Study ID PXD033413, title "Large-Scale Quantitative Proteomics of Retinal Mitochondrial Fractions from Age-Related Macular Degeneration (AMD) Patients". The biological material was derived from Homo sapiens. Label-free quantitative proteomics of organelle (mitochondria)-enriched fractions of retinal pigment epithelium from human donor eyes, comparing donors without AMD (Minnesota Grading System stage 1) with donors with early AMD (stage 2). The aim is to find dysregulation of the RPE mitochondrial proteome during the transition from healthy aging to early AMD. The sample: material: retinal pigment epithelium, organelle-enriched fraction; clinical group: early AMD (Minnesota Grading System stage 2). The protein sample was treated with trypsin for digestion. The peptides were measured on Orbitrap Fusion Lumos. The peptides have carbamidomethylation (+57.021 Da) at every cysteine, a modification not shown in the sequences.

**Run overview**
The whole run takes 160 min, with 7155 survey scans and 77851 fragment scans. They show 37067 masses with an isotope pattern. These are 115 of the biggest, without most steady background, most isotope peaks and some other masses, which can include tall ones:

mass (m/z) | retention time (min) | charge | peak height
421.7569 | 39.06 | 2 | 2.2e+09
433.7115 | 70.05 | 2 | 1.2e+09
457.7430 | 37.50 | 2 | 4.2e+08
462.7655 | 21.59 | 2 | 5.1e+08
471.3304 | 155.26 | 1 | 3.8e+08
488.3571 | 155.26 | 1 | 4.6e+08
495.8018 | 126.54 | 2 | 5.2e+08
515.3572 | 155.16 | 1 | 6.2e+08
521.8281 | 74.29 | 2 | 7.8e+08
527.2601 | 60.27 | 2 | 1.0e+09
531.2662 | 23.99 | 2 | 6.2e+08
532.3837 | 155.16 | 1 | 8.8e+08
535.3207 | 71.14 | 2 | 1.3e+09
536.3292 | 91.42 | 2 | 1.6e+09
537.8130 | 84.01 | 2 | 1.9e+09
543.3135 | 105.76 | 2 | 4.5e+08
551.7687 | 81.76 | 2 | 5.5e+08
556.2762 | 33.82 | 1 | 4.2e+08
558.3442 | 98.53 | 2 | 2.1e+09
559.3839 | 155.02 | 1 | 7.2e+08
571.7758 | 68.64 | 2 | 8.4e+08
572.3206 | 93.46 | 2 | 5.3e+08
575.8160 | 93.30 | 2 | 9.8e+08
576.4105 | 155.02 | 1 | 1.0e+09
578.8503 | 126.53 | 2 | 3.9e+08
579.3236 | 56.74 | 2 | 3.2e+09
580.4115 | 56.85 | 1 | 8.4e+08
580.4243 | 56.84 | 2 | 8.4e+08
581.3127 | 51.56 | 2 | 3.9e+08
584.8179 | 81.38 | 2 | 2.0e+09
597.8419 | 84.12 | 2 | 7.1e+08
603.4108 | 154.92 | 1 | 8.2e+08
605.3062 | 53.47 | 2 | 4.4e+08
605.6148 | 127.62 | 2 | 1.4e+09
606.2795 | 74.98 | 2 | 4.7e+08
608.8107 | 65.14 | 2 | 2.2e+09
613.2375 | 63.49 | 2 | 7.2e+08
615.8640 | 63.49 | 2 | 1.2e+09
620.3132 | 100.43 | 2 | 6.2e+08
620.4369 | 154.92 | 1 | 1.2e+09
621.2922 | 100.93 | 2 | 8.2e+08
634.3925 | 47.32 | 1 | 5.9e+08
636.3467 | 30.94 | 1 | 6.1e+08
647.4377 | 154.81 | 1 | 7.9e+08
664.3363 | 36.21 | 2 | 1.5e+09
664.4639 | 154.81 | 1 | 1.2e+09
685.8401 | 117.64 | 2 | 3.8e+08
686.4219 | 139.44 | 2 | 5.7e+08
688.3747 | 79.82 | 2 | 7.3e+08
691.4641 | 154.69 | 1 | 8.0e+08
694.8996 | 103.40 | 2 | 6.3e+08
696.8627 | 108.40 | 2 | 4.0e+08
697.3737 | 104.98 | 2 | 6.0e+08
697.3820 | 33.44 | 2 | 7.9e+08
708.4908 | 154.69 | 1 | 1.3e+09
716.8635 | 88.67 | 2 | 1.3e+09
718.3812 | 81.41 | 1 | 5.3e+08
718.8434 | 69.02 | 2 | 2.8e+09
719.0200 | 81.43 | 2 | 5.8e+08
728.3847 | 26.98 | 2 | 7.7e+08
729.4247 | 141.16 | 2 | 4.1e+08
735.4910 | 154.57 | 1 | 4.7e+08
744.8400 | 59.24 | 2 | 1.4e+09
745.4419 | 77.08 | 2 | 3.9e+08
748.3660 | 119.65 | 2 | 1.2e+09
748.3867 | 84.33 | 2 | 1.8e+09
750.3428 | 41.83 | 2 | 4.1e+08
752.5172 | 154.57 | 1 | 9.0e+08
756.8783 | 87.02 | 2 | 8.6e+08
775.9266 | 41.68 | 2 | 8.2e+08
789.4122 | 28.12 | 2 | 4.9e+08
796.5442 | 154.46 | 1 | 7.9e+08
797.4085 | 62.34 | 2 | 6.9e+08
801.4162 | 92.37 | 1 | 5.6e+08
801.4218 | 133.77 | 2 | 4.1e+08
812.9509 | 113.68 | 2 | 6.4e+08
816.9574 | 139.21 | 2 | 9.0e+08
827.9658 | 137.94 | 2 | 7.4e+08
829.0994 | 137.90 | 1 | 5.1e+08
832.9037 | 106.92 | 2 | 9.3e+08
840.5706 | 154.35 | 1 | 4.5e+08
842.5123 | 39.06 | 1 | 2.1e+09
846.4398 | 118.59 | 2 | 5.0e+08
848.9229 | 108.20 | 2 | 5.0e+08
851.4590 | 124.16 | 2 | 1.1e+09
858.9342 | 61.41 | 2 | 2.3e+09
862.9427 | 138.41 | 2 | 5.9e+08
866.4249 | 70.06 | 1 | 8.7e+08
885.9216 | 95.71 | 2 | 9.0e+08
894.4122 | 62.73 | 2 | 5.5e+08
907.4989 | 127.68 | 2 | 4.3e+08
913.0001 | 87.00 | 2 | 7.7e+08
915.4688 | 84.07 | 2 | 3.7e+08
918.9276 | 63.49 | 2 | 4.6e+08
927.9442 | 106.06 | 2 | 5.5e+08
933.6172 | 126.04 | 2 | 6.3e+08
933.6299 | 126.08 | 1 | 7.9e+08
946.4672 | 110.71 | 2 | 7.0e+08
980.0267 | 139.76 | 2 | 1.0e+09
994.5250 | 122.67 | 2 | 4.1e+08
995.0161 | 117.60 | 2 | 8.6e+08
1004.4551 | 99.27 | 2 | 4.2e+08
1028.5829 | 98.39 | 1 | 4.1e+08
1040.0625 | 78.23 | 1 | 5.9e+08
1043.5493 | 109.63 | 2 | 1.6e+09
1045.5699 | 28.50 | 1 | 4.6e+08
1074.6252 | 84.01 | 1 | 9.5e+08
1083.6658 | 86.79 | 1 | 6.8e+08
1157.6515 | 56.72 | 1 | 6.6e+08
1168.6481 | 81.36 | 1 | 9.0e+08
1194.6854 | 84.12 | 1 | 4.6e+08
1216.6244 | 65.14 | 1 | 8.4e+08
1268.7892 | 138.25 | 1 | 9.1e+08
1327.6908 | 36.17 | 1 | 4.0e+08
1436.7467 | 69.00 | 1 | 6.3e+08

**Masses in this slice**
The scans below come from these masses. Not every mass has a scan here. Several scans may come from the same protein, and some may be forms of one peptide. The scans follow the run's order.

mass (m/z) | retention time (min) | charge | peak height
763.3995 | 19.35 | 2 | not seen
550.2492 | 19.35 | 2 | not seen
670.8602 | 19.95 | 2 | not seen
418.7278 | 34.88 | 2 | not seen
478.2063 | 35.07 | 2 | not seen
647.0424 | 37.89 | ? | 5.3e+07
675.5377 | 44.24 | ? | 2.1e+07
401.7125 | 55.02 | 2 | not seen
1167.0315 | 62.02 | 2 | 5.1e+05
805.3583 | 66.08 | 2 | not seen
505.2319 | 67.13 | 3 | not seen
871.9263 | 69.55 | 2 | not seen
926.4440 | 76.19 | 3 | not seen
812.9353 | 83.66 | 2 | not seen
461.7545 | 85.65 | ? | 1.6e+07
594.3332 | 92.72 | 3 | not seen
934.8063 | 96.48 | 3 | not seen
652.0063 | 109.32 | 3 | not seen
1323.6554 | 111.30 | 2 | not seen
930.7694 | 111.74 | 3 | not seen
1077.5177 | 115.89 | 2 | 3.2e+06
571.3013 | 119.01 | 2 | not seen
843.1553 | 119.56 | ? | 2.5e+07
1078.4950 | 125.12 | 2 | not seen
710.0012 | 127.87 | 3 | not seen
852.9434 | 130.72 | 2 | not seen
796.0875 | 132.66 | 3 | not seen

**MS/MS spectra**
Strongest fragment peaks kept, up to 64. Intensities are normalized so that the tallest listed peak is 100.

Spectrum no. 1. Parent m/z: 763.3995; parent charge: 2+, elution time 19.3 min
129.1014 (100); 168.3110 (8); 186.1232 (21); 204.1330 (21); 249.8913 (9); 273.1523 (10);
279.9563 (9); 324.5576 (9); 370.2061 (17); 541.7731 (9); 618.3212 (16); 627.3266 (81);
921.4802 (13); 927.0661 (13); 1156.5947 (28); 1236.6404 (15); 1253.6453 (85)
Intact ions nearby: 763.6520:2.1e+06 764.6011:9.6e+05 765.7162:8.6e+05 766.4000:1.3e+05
Peak assignments:
y1-H2O: 129.1014
y2-H2O: 186.1232
y2: 204.1330
b3: 273.1523
b4: 370.2061
y11-H2O(2+): 618.3212
y11(2+): 627.3266
y10: 1156.5947
y11: 1253.6453
Candidate: SGKPPLQNNEKEGK (confidence 60%); alternatively something unlisted (confidence 40%)

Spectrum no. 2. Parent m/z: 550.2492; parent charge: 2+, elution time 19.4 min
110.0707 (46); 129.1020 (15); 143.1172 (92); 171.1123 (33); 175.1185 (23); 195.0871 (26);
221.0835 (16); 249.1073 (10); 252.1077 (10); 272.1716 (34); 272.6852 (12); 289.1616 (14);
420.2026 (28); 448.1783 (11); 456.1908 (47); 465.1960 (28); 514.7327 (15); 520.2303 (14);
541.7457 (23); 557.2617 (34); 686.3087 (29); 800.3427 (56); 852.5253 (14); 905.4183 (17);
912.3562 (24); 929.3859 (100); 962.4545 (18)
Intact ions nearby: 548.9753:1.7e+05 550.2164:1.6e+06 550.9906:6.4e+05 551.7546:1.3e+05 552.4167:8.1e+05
Peak assignments:
H immonium: 110.0707
a2: 143.1172
b2: 171.1123
y1: 175.1185
y2: 289.1616
y3: 420.2026
y7-H2O(2+): 456.1908
y7(2+): 465.1960
y8(2+): 514.7327
p-NH3(2+): 541.7457
y4: 557.2617
y5: 686.3087
y6: 800.3427
y7-NH3: 912.3562
y7: 929.3859
Candidate: AVENEHMNR (confidence 99%)

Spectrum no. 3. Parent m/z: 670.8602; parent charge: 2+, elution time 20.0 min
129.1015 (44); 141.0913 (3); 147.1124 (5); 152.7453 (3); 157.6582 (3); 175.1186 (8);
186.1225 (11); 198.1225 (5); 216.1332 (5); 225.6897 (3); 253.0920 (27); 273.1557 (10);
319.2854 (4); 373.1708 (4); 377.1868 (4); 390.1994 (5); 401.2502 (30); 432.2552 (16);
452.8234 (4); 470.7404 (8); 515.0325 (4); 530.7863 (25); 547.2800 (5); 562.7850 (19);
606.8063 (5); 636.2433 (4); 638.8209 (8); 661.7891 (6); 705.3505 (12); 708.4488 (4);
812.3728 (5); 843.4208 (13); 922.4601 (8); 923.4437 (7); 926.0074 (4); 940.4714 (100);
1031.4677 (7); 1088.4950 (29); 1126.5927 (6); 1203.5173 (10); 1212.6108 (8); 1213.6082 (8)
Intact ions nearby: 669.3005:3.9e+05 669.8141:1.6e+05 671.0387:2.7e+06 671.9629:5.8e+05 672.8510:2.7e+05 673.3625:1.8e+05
Peak assignments:
y1-H2O: 129.1015
y1: 147.1124
internal-GK: 186.1225
b2-H2O: 198.1225
b2: 216.1332
b3: 273.1557
y3-NH3: 373.1708
y3: 390.1994
b4: 401.2502
y8(2+): 470.7404
y7: 843.4208
y8-H2O: 922.4601
y8-NH3: 923.4437
y8: 940.4714
y11: 1212.6108
y11 M+1: 1213.6082
Candidate: KSGKPPLQN(+0.98)NEK (confidence 85%); alternatively KSGKPPLQ(+0.98)NNEK (confidence 10%)
The fragments leave the site open.

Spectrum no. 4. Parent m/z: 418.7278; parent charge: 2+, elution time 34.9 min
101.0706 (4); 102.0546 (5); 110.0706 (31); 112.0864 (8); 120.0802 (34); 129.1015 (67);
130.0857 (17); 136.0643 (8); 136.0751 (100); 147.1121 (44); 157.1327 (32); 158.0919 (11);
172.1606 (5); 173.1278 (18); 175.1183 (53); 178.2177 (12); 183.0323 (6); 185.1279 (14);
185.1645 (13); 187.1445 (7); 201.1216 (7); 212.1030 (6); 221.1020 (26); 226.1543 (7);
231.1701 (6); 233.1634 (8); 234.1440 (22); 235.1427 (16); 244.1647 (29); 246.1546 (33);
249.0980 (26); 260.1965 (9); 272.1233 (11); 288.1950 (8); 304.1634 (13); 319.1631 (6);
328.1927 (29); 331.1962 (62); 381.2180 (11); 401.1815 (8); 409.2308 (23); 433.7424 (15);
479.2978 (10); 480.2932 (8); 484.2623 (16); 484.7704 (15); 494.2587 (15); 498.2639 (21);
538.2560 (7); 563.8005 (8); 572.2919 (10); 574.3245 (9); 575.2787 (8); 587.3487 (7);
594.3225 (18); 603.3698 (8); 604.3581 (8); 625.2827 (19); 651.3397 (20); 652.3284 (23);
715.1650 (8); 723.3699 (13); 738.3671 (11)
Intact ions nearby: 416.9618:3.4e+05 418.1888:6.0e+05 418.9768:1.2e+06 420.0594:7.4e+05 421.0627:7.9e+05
Peak assignments:
y1-H2O: 129.1015
y1-NH3: 130.0857
Y immonium: 136.0751
y1: 147.1121
a2: 157.1327
b2: 185.1279
y2: 234.1440
a3: 244.1647
y3: 331.1962
y4: 494.2587
y6: 652.3284
y7: 723.3699
Candidate: LASAYPSK (confidence 99%)

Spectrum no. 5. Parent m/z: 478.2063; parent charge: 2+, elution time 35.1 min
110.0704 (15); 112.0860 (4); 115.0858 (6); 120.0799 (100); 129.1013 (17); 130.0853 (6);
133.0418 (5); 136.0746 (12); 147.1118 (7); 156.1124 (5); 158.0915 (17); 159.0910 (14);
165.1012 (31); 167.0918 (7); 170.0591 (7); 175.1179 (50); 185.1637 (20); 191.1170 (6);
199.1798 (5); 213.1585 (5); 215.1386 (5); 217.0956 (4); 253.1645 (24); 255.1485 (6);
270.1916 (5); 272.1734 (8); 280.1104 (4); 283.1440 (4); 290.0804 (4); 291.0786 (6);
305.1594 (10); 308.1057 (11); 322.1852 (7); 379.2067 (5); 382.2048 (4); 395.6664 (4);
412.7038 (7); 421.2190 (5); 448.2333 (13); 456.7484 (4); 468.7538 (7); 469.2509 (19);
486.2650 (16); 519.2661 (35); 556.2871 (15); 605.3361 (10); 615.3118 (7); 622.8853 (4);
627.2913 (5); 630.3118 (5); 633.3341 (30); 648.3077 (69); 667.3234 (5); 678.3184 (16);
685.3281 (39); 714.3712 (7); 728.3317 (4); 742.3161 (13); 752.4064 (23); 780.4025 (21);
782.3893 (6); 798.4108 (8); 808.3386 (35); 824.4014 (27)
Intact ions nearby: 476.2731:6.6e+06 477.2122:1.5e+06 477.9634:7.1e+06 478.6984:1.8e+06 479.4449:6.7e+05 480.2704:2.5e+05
Peak assignments:
R-NH3 immonium: 112.0860
F immonium: 120.0799
C(cam) immonium: 133.0418
y1-NH3: 158.0915
W immonium: 159.0910
y1: 175.1179
a2: 280.1104
b2: 308.1057
y6-H2O(2+): 395.6664
y3: 448.2333
y4: 519.2661
y5: 648.3077
y6: 808.3386
Candidate: FCEASWR (confidence 99%)

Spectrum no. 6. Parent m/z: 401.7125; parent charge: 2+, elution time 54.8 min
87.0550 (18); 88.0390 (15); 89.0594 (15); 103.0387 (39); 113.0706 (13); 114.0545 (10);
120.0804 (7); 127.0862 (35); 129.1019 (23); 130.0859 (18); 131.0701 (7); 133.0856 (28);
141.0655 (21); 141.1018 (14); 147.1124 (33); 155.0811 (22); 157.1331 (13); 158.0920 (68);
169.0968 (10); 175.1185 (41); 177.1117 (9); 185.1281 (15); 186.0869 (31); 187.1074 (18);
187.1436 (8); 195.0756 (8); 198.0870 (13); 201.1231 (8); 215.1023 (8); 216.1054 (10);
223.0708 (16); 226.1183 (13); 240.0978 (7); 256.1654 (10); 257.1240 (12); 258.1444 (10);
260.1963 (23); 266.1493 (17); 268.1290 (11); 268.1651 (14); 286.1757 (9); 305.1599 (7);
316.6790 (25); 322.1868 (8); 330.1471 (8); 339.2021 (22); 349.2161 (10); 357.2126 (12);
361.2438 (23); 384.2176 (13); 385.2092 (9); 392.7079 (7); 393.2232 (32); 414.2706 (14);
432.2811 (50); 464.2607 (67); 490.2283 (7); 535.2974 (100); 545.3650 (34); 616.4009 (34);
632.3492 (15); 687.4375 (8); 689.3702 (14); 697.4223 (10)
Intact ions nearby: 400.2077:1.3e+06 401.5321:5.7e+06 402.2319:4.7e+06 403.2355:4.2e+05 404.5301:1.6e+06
Peak assignments:
b1: 114.0545
F immonium: 120.0804
y1-NH3: 158.0920
y1: 175.1185
internal-GPA: 226.1183
b3: 268.1290
y2-NH3: 305.1599
y6(2+): 316.6790
y2: 322.1868
p-H2O(2+): 392.7079
y3: 393.2232
y4: 464.2607
y5: 535.2974
y6: 632.3492
y7: 689.3702
Candidate: (+42.01)-AGPAAAFR (confidence 99%)

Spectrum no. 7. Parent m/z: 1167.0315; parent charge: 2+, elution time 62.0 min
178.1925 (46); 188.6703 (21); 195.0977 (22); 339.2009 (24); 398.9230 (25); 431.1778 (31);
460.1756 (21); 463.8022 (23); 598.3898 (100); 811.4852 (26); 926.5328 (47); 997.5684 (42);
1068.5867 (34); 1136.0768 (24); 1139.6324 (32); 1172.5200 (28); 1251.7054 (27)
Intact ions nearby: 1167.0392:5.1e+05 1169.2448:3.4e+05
Peak assignments:
internal-PLQ: 339.2009
b4: 431.1778
y5: 598.3898
y8: 926.5328
y9: 997.5684
y10: 1068.5867
y11: 1139.6324
Candidate: SDVEESDSSEEAAAAQEPLQLK (confidence 90%)

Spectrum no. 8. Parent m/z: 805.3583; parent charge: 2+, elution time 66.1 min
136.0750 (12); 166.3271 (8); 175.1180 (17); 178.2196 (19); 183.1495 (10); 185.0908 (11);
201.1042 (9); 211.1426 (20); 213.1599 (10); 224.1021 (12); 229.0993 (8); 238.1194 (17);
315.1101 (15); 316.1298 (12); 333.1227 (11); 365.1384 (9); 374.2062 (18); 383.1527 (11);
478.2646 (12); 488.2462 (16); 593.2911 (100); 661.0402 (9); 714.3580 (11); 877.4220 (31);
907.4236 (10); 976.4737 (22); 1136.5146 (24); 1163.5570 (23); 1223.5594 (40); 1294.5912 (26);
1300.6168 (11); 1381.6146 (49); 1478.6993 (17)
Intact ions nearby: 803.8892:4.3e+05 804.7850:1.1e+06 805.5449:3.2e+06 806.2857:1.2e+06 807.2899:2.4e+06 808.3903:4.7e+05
Peak assignments:
Y immonium: 136.0750
y1: 175.1180
internal-PS: 185.0908
a2: 201.1042
b2: 229.0993
b3: 316.1298
y5: 714.3580
y6: 877.4220
y7: 976.4737
y8: 1136.5146
y9: 1223.5594
y10: 1294.5912
y11: 1381.6146
y12: 1478.6993
Candidate: MPSASCVYNVYYR (confidence 99%)

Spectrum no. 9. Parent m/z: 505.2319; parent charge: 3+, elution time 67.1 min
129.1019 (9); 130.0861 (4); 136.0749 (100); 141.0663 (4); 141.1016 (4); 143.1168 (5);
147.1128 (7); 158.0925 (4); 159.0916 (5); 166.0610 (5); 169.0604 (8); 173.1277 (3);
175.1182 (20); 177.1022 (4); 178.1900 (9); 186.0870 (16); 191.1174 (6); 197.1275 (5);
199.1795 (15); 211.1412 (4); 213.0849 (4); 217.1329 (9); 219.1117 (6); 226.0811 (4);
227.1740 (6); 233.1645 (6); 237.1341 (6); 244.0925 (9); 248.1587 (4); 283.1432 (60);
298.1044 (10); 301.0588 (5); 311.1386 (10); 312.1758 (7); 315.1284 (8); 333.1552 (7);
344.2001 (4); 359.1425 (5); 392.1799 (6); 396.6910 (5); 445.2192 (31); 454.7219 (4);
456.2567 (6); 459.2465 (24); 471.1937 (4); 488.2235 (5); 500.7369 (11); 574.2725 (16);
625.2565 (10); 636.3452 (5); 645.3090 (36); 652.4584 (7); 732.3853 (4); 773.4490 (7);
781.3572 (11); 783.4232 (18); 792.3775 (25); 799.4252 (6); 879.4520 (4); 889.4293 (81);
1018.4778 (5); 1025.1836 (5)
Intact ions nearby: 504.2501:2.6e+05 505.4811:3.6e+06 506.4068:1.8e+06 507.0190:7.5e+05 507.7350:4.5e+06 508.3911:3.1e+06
Peak assignments:
Y immonium: 136.0749
y1-NH3: 158.0925
y1: 175.1182
internal-AN: 186.0870
internal-FA-CO: 191.1174
internal-FA: 219.1117
internal-NE-H2O: 226.0811
internal-NE: 244.0925
a2: 283.1432
b2: 311.1386
y2: 312.1758
internal-ANE: 315.1284
internal-FAN: 333.1552
y6(2+): 396.6910
y7(2+): 445.2192
y3: 459.2465
y8-H2O(2+): 500.7369
y4: 574.2725
b5: 625.2565
y5: 645.3090
y6: 792.3775
y7: 889.4293
y8: 1018.4778
Candidate: YFANEPFADFHR (confidence 99%)

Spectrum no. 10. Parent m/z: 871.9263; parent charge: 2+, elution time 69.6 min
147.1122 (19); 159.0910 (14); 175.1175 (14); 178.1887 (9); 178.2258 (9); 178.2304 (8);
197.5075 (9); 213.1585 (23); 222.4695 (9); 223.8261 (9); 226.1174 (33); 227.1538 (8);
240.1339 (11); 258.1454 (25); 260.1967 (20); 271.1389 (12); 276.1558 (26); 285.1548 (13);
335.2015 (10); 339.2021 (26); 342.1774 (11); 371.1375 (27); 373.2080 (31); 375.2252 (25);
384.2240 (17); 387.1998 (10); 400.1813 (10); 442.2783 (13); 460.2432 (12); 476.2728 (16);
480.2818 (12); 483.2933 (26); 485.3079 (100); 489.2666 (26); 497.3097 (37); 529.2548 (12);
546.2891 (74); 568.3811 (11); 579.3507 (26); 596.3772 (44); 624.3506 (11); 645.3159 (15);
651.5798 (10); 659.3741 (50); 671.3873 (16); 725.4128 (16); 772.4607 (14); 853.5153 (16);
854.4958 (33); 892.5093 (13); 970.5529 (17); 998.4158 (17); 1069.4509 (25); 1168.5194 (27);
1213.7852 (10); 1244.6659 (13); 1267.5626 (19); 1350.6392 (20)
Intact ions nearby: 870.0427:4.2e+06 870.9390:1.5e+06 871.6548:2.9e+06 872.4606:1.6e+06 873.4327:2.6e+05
Peak assignments:
y1: 147.1122
y2-H2O: 258.1454
y2: 276.1558
b3: 371.1375
y3: 375.2252
y4: 476.2728
y8: 892.5093
b9: 998.4158
b10: 1069.4509
b11: 1168.5194
y11: 1244.6659
b13-H2O: 1350.6392
Candidate: (-17.03)-QVCAGNTHFAVVTVEK (confidence 99%)

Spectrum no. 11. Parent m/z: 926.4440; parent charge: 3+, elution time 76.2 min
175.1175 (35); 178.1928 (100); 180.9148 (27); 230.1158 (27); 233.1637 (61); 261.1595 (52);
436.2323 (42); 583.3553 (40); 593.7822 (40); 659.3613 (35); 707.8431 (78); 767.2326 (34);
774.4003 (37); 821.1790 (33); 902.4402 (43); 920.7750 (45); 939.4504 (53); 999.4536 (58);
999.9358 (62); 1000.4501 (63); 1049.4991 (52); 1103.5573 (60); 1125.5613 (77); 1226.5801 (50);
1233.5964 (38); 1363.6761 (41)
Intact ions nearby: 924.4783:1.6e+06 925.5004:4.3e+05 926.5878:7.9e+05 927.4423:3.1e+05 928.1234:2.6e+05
Peak assignments:
y1: 175.1175
y4: 436.2323
b10(2+): 593.7822
b12(2+): 707.8431
b8: 902.4402
p-NH3(3+): 920.7750
y9: 939.4504
b9: 1049.4991
y11: 1125.5613
y12: 1226.5801
y13: 1363.6761
Candidate: FVRPSADEFHLDHTSVLSTSDFGGR (confidence 90%)

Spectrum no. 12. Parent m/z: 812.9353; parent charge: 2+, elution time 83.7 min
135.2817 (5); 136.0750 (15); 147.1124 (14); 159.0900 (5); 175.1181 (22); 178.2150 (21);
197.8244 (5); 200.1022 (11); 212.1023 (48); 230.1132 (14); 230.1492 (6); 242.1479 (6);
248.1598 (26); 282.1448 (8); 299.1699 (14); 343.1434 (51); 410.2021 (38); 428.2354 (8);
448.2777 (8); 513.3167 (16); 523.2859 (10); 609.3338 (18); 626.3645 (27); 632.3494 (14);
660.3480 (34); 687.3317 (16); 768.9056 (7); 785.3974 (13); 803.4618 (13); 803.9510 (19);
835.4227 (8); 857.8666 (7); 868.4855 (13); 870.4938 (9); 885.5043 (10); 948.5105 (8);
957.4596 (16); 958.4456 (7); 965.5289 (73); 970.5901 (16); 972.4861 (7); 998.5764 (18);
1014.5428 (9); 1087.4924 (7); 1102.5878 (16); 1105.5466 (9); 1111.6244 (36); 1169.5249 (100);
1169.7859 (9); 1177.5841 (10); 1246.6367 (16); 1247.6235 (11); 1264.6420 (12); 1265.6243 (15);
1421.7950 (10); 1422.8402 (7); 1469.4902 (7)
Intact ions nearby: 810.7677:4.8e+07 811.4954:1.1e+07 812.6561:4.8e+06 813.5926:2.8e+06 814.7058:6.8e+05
Peak assignments:
Y immonium: 136.0750
y1: 147.1124
y2-H2O: 230.1492
y2: 248.1598
b3: 282.1448
internal-VAQ: 299.1699
b4: 410.2021
y4: 448.2777
b5: 523.2859
a6: 632.3494
b6: 660.3480
y8: 868.4855
b8: 870.4938
y9-NH3: 948.5105
y9: 965.5289
b10: 1014.5428
y10: 1102.5878
b11: 1177.5841
b12-H2O: 1246.6367
b12-NH3: 1247.6235
b12: 1264.6420
Candidate: (-17.03)-QVAQLHPLSGYSITK (confidence 99%)

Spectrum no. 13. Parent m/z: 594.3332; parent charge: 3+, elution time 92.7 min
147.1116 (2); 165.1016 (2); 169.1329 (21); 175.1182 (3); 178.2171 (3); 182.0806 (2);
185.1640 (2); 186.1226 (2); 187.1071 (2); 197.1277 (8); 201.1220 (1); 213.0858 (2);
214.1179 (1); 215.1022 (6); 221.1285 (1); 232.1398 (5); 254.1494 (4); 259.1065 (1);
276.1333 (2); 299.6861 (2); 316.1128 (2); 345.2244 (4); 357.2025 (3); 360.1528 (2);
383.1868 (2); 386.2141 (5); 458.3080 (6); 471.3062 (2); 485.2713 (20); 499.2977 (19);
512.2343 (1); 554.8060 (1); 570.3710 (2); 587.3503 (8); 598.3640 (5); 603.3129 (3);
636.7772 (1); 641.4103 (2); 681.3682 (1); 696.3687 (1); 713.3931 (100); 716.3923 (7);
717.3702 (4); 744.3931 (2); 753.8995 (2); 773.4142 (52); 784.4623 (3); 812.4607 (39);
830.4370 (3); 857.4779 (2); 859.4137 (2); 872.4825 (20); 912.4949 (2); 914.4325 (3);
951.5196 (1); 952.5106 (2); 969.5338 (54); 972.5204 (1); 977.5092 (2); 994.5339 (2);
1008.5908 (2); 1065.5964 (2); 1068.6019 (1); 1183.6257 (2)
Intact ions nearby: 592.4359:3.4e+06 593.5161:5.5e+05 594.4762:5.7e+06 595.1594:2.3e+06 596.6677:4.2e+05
Peak assignments:
internal-VP-CO: 169.1329
y1: 175.1182
internal-VD-CO: 187.1071
internal-VP: 197.1277
internal-VD: 215.1022
y2: 232.1398
internal-PVG: 254.1494
b6(2+): 299.6861
internal-GEE: 316.1128
y3: 345.2244
b7(2+): 357.2025
b4: 386.2141
y4: 458.3080
a5: 471.3062
y9(2+): 485.2713
b5: 499.2977
internal-PVGEE: 512.2343
a6: 570.3710
y5: 587.3503
b6: 598.3640
b7-NH3: 696.3687
b7: 713.3931
y6: 716.3923
y7: 773.4142
a8: 784.4623
b8: 812.4607
y8: 872.4825
y9-H2O: 951.5196
y9-NH3: 952.5106
y9: 969.5338
b10: 1008.5908
b11: 1065.5964
y10: 1068.6019
y11: 1183.6257
Candidate: RTGAIVDVPVGEELLGR (confidence 99%)

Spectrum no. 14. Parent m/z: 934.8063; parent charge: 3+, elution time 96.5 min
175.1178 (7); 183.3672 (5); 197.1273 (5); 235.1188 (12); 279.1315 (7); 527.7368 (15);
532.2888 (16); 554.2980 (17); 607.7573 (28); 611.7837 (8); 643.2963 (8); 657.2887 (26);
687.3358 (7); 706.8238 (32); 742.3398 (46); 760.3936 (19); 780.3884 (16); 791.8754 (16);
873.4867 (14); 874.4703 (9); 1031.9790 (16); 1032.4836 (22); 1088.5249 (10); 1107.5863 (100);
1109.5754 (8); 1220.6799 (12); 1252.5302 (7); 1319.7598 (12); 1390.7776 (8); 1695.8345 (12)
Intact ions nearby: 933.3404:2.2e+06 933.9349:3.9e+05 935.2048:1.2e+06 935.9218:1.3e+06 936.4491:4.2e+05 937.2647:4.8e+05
Peak assignments:
y1: 175.1178
internal-PH: 235.1188
b8(2+): 527.7368
y6: 532.2888
y11(2+): 554.2980
b9(2+): 607.7573
b10(2+): 657.2887
b11(2+): 706.8238
b12(2+): 742.3398
y8: 760.3936
b13(2+): 791.8754
y9: 873.4867
y11: 1107.5863
y12: 1220.6799
y13: 1319.7598
y14: 1390.7776
b14: 1695.8345
Candidate: RTCEEHQLCVVAVLPHILDTGAAGR (confidence 90%)

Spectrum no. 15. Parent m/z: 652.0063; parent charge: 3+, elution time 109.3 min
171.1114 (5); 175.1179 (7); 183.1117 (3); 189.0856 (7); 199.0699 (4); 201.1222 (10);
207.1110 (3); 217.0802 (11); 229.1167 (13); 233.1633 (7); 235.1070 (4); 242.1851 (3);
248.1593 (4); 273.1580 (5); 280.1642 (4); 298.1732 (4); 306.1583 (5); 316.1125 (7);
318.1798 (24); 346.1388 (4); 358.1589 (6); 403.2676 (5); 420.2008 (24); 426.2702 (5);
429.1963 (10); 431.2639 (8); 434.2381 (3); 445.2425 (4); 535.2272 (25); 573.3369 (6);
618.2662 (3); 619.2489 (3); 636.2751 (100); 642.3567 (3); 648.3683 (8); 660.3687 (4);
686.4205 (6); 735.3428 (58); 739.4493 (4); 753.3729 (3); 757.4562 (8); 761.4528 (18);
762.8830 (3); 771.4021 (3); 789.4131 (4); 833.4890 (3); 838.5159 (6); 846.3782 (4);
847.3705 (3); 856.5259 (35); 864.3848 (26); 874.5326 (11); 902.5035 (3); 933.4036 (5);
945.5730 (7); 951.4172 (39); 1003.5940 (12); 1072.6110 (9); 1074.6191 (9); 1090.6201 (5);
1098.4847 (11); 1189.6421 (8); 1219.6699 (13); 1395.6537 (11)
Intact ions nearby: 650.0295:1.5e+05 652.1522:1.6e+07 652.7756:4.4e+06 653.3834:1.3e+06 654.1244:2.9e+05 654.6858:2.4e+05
Peak assignments:
b2: 171.1114
y1: 175.1179
internal-TV-H2O: 183.1117
internal-SE-CO: 189.0856
internal-SE-H2O: 199.0699
internal-TV: 201.1222
internal-FS-CO: 207.1110
internal-SE: 217.0802
internal-FS: 235.1070
internal-IK: 242.1851
internal-PTV-H2O: 280.1642
internal-PTV: 298.1732
y2: 306.1583
b3: 318.1798
a4: 403.2676
y3: 420.2008
internal-KPTV: 426.2702
b4: 431.2639
internal-PTVF: 445.2425
y4: 535.2272
y5-H2O: 618.2662
y5-NH3: 619.2489
y5: 636.2751
y6: 735.3428
b7-H2O: 739.4493
y13-H2O(2+): 753.3729
b7: 757.4562
b8-H2O: 838.5159
y7-H2O: 846.3782
b8: 856.5259
y7: 864.3848
y8-H2O: 933.4036
y8: 951.4172
b9: 1003.5940
b10-H2O: 1072.6110
b10: 1090.6201
y9: 1098.4847
b11: 1219.6699
y12: 1395.6537
Candidate: GLFIKPTVFSEVTDNMR (confidence 99%)
Likely also present: IDEAILITWTK/2 at m/z 651.87, with b2 229.1167, y2 248.1593, b3 358.1589, b4 429.1963, y3 434.2381, y5 648.3683, y6 761.4528, y7 874.5326, y8 945.5730, y9 1074.6191, y10 1189.6421

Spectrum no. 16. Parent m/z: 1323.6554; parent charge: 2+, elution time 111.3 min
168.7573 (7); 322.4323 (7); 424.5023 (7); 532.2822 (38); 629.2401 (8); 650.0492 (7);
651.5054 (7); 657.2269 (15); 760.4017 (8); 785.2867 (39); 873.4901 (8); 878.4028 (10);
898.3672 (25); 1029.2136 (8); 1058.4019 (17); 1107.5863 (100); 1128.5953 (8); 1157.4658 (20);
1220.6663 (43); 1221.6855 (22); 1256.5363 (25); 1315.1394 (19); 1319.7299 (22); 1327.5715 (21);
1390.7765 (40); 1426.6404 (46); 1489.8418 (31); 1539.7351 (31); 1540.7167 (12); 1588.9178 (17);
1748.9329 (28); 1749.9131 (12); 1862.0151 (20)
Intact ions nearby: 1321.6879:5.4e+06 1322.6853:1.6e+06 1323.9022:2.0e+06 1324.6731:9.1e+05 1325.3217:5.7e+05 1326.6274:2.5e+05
Against scan 14, this peptide measures about 156.10 Da lighter. Recurring here: that scan's y6, y11, y12 and y14. Moved by the same mass: that scan's b14 to 1539.7351 (b13 here).
Peak assignments:
y6: 532.2822
b5: 657.2269
b6: 785.2867
b7: 898.3672
b8: 1058.4019
y11: 1107.5863
y21(2+): 1128.5953
b9: 1157.4658
y12: 1220.6663
b10: 1256.5363
p-NH3(2+): 1315.1394
y13: 1319.7299
b11: 1327.5715
y14: 1390.7765
b12: 1426.6404
y15: 1489.8418
b13: 1539.7351
y16: 1588.9178
y17: 1748.9329
y18: 1862.0151
Candidate: TCEEHQLCVVAVLPHILDTGAAGR (confidence 99%)

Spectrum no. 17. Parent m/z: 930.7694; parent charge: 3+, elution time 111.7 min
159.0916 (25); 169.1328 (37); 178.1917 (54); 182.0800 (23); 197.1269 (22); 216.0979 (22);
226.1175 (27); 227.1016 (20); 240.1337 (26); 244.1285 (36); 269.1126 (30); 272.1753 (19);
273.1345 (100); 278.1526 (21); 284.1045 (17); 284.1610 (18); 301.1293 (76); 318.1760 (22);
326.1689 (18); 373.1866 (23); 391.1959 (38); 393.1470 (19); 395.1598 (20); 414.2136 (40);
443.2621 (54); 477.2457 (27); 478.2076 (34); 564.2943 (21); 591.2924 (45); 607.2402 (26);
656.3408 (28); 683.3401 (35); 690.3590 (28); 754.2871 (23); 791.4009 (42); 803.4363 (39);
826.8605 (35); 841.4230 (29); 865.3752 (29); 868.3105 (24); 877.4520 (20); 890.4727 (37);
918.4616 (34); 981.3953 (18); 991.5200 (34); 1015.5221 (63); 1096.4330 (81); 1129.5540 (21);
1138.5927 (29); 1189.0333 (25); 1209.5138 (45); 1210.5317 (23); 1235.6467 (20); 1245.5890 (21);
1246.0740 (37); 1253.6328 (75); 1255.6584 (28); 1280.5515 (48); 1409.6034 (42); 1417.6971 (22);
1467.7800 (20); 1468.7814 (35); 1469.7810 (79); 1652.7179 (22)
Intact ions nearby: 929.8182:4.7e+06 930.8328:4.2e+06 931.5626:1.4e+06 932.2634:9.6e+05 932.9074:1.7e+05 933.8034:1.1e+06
Peak assignments:
y2: 278.1526
internal-KDF: 391.1959
y5: 477.2457
b6: 754.2871
y8: 791.4009
b14(2+): 826.8605
b7: 868.3105
y9: 890.4727
b8: 981.3953
y10: 991.5200
b9: 1096.4330
y11: 1138.5927
b10: 1209.5138
y12: 1253.6328
b11: 1280.5515
b12: 1409.6034
b14: 1652.7179
Candidate: (-17.03)-QFDQDHNLDLAEKDFTVNTVAGAMK (confidence 98%)

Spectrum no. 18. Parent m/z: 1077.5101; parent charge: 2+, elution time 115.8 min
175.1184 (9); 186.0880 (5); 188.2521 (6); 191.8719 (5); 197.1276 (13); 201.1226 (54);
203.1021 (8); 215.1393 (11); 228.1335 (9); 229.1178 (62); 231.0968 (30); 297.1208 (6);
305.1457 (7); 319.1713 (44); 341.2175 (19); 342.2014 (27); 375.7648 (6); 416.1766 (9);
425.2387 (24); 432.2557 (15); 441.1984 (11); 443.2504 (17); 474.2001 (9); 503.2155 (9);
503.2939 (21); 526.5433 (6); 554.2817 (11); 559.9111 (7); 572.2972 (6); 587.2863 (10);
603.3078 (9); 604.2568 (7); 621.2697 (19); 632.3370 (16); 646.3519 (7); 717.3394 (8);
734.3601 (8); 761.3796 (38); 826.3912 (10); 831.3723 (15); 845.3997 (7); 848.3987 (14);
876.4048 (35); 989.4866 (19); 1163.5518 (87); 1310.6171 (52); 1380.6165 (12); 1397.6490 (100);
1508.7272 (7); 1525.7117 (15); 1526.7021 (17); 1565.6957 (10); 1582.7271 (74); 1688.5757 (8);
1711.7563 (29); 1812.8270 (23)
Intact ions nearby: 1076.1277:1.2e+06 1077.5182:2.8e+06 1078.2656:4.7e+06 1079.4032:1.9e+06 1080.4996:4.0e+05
Peak assignments:
y1: 175.1184
internal-GQ: 186.0880
internal-LT-H2O: 197.1276
a2: 201.1226
internal-TE-CO: 203.1021
internal-LT: 215.1393
b2: 229.1178
internal-TE: 231.0968
y3: 319.1713
b3: 342.2014
internal-TEGQ: 416.1766
b4-H2O: 425.2387
y4: 432.2557
b4: 443.2504
y5: 503.2939
b5-H2O: 554.2817
b5: 572.2972
y6: 632.3370
y7: 761.3796
b8-H2O: 826.3912
y8: 876.4048
y9: 989.4866
y11: 1163.5518
y12: 1310.6171
y13-NH3: 1380.6165
y13: 1397.6490
y14: 1525.7117
y14 M+1: 1526.7021
y15-NH3: 1565.6957
y15: 1582.7271
y16: 1711.7563
y17: 1812.8270
Candidate: DLLTEGQSFSSLDEEALGSR (confidence 99%)

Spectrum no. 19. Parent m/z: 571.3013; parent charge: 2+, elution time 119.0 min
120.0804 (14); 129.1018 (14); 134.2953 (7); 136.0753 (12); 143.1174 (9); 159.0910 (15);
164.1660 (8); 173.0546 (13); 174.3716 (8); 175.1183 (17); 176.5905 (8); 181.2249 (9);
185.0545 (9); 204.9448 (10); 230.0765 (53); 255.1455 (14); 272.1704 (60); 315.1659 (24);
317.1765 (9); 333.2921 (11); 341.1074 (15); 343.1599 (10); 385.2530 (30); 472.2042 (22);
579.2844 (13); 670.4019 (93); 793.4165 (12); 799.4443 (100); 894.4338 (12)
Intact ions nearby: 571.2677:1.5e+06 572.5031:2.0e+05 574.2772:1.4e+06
Peak assignments:
W immonium: 159.0910
b2: 173.0546
y1: 175.1183
b3: 230.0765
y2-NH3: 255.1455
y2: 272.1704
a4: 315.1659
b4: 343.1599
y3: 385.2530
b5: 472.2042
y5: 670.4019
y6: 799.4443
Candidate: N(+0.98)GGLEVWLPR (confidence 98%)

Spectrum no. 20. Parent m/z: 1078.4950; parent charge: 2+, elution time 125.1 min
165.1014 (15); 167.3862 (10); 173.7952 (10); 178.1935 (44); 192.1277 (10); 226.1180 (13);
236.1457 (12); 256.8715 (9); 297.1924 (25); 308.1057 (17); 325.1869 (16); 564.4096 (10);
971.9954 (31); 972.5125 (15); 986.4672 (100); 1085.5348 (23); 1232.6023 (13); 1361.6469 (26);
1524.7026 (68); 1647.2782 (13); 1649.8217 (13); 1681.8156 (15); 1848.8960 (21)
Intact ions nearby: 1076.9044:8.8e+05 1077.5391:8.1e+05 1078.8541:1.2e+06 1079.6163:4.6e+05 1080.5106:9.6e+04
Peak assignments:
internal-PAG: 226.1180
b2: 308.1057
internal-PAGV: 325.1869
y9: 986.4672
y10: 1085.5348
y11: 1232.6023
y12: 1361.6469
y13: 1524.7026
y17: 1848.8960
Candidate: FCPAGVYEFVPVEQGD(-18.01)GFR (confidence 35%); alternatively FCPAGVYEFVPVE(-18.01)QGDGFR (confidence 5%); alternatively something unlisted (confidence 60%)
The fragments leave the site open.

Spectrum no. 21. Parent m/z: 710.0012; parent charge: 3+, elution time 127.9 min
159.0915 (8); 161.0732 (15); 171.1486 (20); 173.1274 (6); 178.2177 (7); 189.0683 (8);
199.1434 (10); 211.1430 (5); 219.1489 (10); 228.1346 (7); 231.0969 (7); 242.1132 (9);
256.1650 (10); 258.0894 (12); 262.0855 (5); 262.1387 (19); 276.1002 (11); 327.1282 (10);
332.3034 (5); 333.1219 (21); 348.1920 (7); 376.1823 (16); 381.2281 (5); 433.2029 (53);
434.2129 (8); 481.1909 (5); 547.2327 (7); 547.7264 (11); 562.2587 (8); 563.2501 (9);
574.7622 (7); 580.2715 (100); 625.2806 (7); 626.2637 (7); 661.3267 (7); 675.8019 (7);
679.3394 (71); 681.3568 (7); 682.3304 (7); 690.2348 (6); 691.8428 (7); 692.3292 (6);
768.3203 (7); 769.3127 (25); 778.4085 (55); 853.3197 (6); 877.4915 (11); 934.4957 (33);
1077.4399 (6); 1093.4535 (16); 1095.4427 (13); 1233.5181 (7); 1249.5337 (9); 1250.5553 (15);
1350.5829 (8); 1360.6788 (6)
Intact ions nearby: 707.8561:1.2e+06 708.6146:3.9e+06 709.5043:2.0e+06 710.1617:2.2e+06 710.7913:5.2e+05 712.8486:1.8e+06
Peak assignments:
a2: 161.0732
internal-VV-CO: 171.1486
b2: 189.0683
internal-VV: 199.1434
internal-LN: 228.1346
internal-VGV: 256.1650
b3-H2O: 258.0894
y2: 262.1387
b3: 276.1002
internal-PDN: 327.1282
y3: 376.1823
y4: 433.2029
y5-H2O: 562.2587
y5-NH3: 563.2501
y5: 580.2715
y6-H2O: 661.3267
y6: 679.3394
b7: 769.3127
y7: 778.4085
y9: 934.4957
b10: 1095.4427
b12-H2O: 1233.5181
b13: 1350.5829
Candidate: GMSLNLEPDNVGVVVFGNDK plus an aluminium ion in place of three protons (+23.958 Da), site not determined (confidence 90%)

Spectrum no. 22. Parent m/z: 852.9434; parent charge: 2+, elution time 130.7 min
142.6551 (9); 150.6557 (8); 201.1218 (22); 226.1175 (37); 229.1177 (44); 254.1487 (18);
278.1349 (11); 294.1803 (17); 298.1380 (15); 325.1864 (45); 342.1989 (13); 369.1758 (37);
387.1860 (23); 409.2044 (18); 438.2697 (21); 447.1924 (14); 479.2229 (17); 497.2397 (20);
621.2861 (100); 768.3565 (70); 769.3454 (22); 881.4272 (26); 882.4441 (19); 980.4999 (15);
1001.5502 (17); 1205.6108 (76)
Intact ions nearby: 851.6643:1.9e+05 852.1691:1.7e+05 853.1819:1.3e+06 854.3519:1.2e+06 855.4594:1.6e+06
Peak assignments:
a2: 201.1218
internal-PQ: 226.1175
b2: 229.1177
y2: 294.1803
internal-PQV: 325.1864
b3: 342.1989
internal-DISA: 387.1860
y3: 409.2044
internal-PQVI: 438.2697
y5: 621.2861
y6: 768.3565
y7: 881.4272
y8: 980.4999
y10: 1205.6108
Candidate: LDISAPQVIFPDDFK (confidence 99%)

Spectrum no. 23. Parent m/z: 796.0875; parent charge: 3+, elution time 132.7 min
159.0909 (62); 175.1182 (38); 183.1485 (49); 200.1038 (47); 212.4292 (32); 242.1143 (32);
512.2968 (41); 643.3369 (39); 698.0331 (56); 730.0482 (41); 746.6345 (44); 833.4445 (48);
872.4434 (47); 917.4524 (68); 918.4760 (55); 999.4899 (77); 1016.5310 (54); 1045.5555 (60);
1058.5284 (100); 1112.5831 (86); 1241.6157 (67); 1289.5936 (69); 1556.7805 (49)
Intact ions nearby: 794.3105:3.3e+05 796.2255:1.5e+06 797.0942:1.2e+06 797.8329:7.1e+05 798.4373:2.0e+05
Peak assignments:
y1: 175.1182
b2: 200.1038
y4: 512.2968
y5: 643.3369
y8: 999.4899
y18(2+): 1045.5555
y9: 1112.5831
y10: 1241.6157
Candidate: AQPPPISLNNLELQDLMHISR (confidence 90%)

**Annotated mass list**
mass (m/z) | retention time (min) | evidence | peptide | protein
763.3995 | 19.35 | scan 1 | SGKPPLQNNEKEGK (uncertain) | ABCD3, if the peptide is right
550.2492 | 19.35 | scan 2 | AVENEHMNR | VTI1B
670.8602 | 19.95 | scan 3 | KSGKPPLQN(+0.98)NEK (site uncertain) | ABCD3
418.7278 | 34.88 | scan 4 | LASAYPSK | SLC6A20
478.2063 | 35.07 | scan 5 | FCEASWR | CERS4
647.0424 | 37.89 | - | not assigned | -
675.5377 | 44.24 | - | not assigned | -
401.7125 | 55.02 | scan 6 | (+42.01)-AGPAAAFR | TMEM256
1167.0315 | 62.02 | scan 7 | SDVEESDSSEEAAAAQEPLQLK | CERS4
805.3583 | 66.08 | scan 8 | MPSASCVYNVYYR | SORL1
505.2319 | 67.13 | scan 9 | YFANEPFADFHR | SORL1
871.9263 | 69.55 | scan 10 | (-17.03)-QVCAGNTHFAVVTVEK | NEK9
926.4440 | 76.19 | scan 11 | FVRPSADEFHLDHTSVLSTSDFGGR | ARHGAP35
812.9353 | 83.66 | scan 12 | (-17.03)-QVAQLHPLSGYSITK | DHX32
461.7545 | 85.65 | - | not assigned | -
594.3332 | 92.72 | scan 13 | RTGAIVDVPVGEELLGR | ATP5F1A
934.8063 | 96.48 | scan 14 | RTCEEHQLCVVAVLPHILDTGAAGR | PDIA6
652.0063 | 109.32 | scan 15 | GLFIKPTVFSEVTDNMR | ALDH1A3
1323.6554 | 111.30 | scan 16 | TCEEHQLCVVAVLPHILDTGAAGR | PDIA6
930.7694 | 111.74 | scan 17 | (-17.03)-QFDQDHNLDLAEKDFTVNTVAGAMK | ARHGAP35
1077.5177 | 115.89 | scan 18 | DLLTEGQSFSSLDEEALGSR | PIP5K1B
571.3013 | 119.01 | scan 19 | N(+0.98)GGLEVWLPR | SLC22A6
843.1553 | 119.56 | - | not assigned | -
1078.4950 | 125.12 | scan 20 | FCPAGVYEFVPVEQGD(-18.01)GFR (only a guess) | ETFDH, if the peptide is right
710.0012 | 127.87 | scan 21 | GMSLNLEPDNVGVVVFGNDK with an aluminium ion in place of three protons (+23.958 Da) (unlocalised) | ATP5F1A
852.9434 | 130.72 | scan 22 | LDISAPQVIFPDDFK | VPS13D
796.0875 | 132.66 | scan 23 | AQPPPISLNNLELQDLMHISR | PLA2G6

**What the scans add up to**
- Scans 5 and 7: 2 peptides of Ceramide synthase 4 (CERS4, Q9HA82). These scans cover residues 133-139 and 342-363 of its 394 residues.
- Scans 8 and 9: 2 peptides of Sortilin-related receptor (SORL1, Q92673). These scans cover residues 405-416 and 1581-1593 of its 2214 residues.
- Scans 11 and 17: 2 peptides of Rho GTPase-activating protein 35 (ARHGAP35, Q9NRY4). These scans cover residues 42-66 and 1298-1322 of its 1499 residues.
- Scans 13 and 21: 2 peptides of ATP synthase F(1) complex subunit alpha, mitochondrial (ATP5F1A, P25705). These scans cover residues 104-123 and 133-149 of its 553 residues.
- Scans 14 and 16: 2 peptides of Protein disulfide-isomerase A6 (PDIA6, Q15084). These scans cover residues 289-313 of its 440 residues.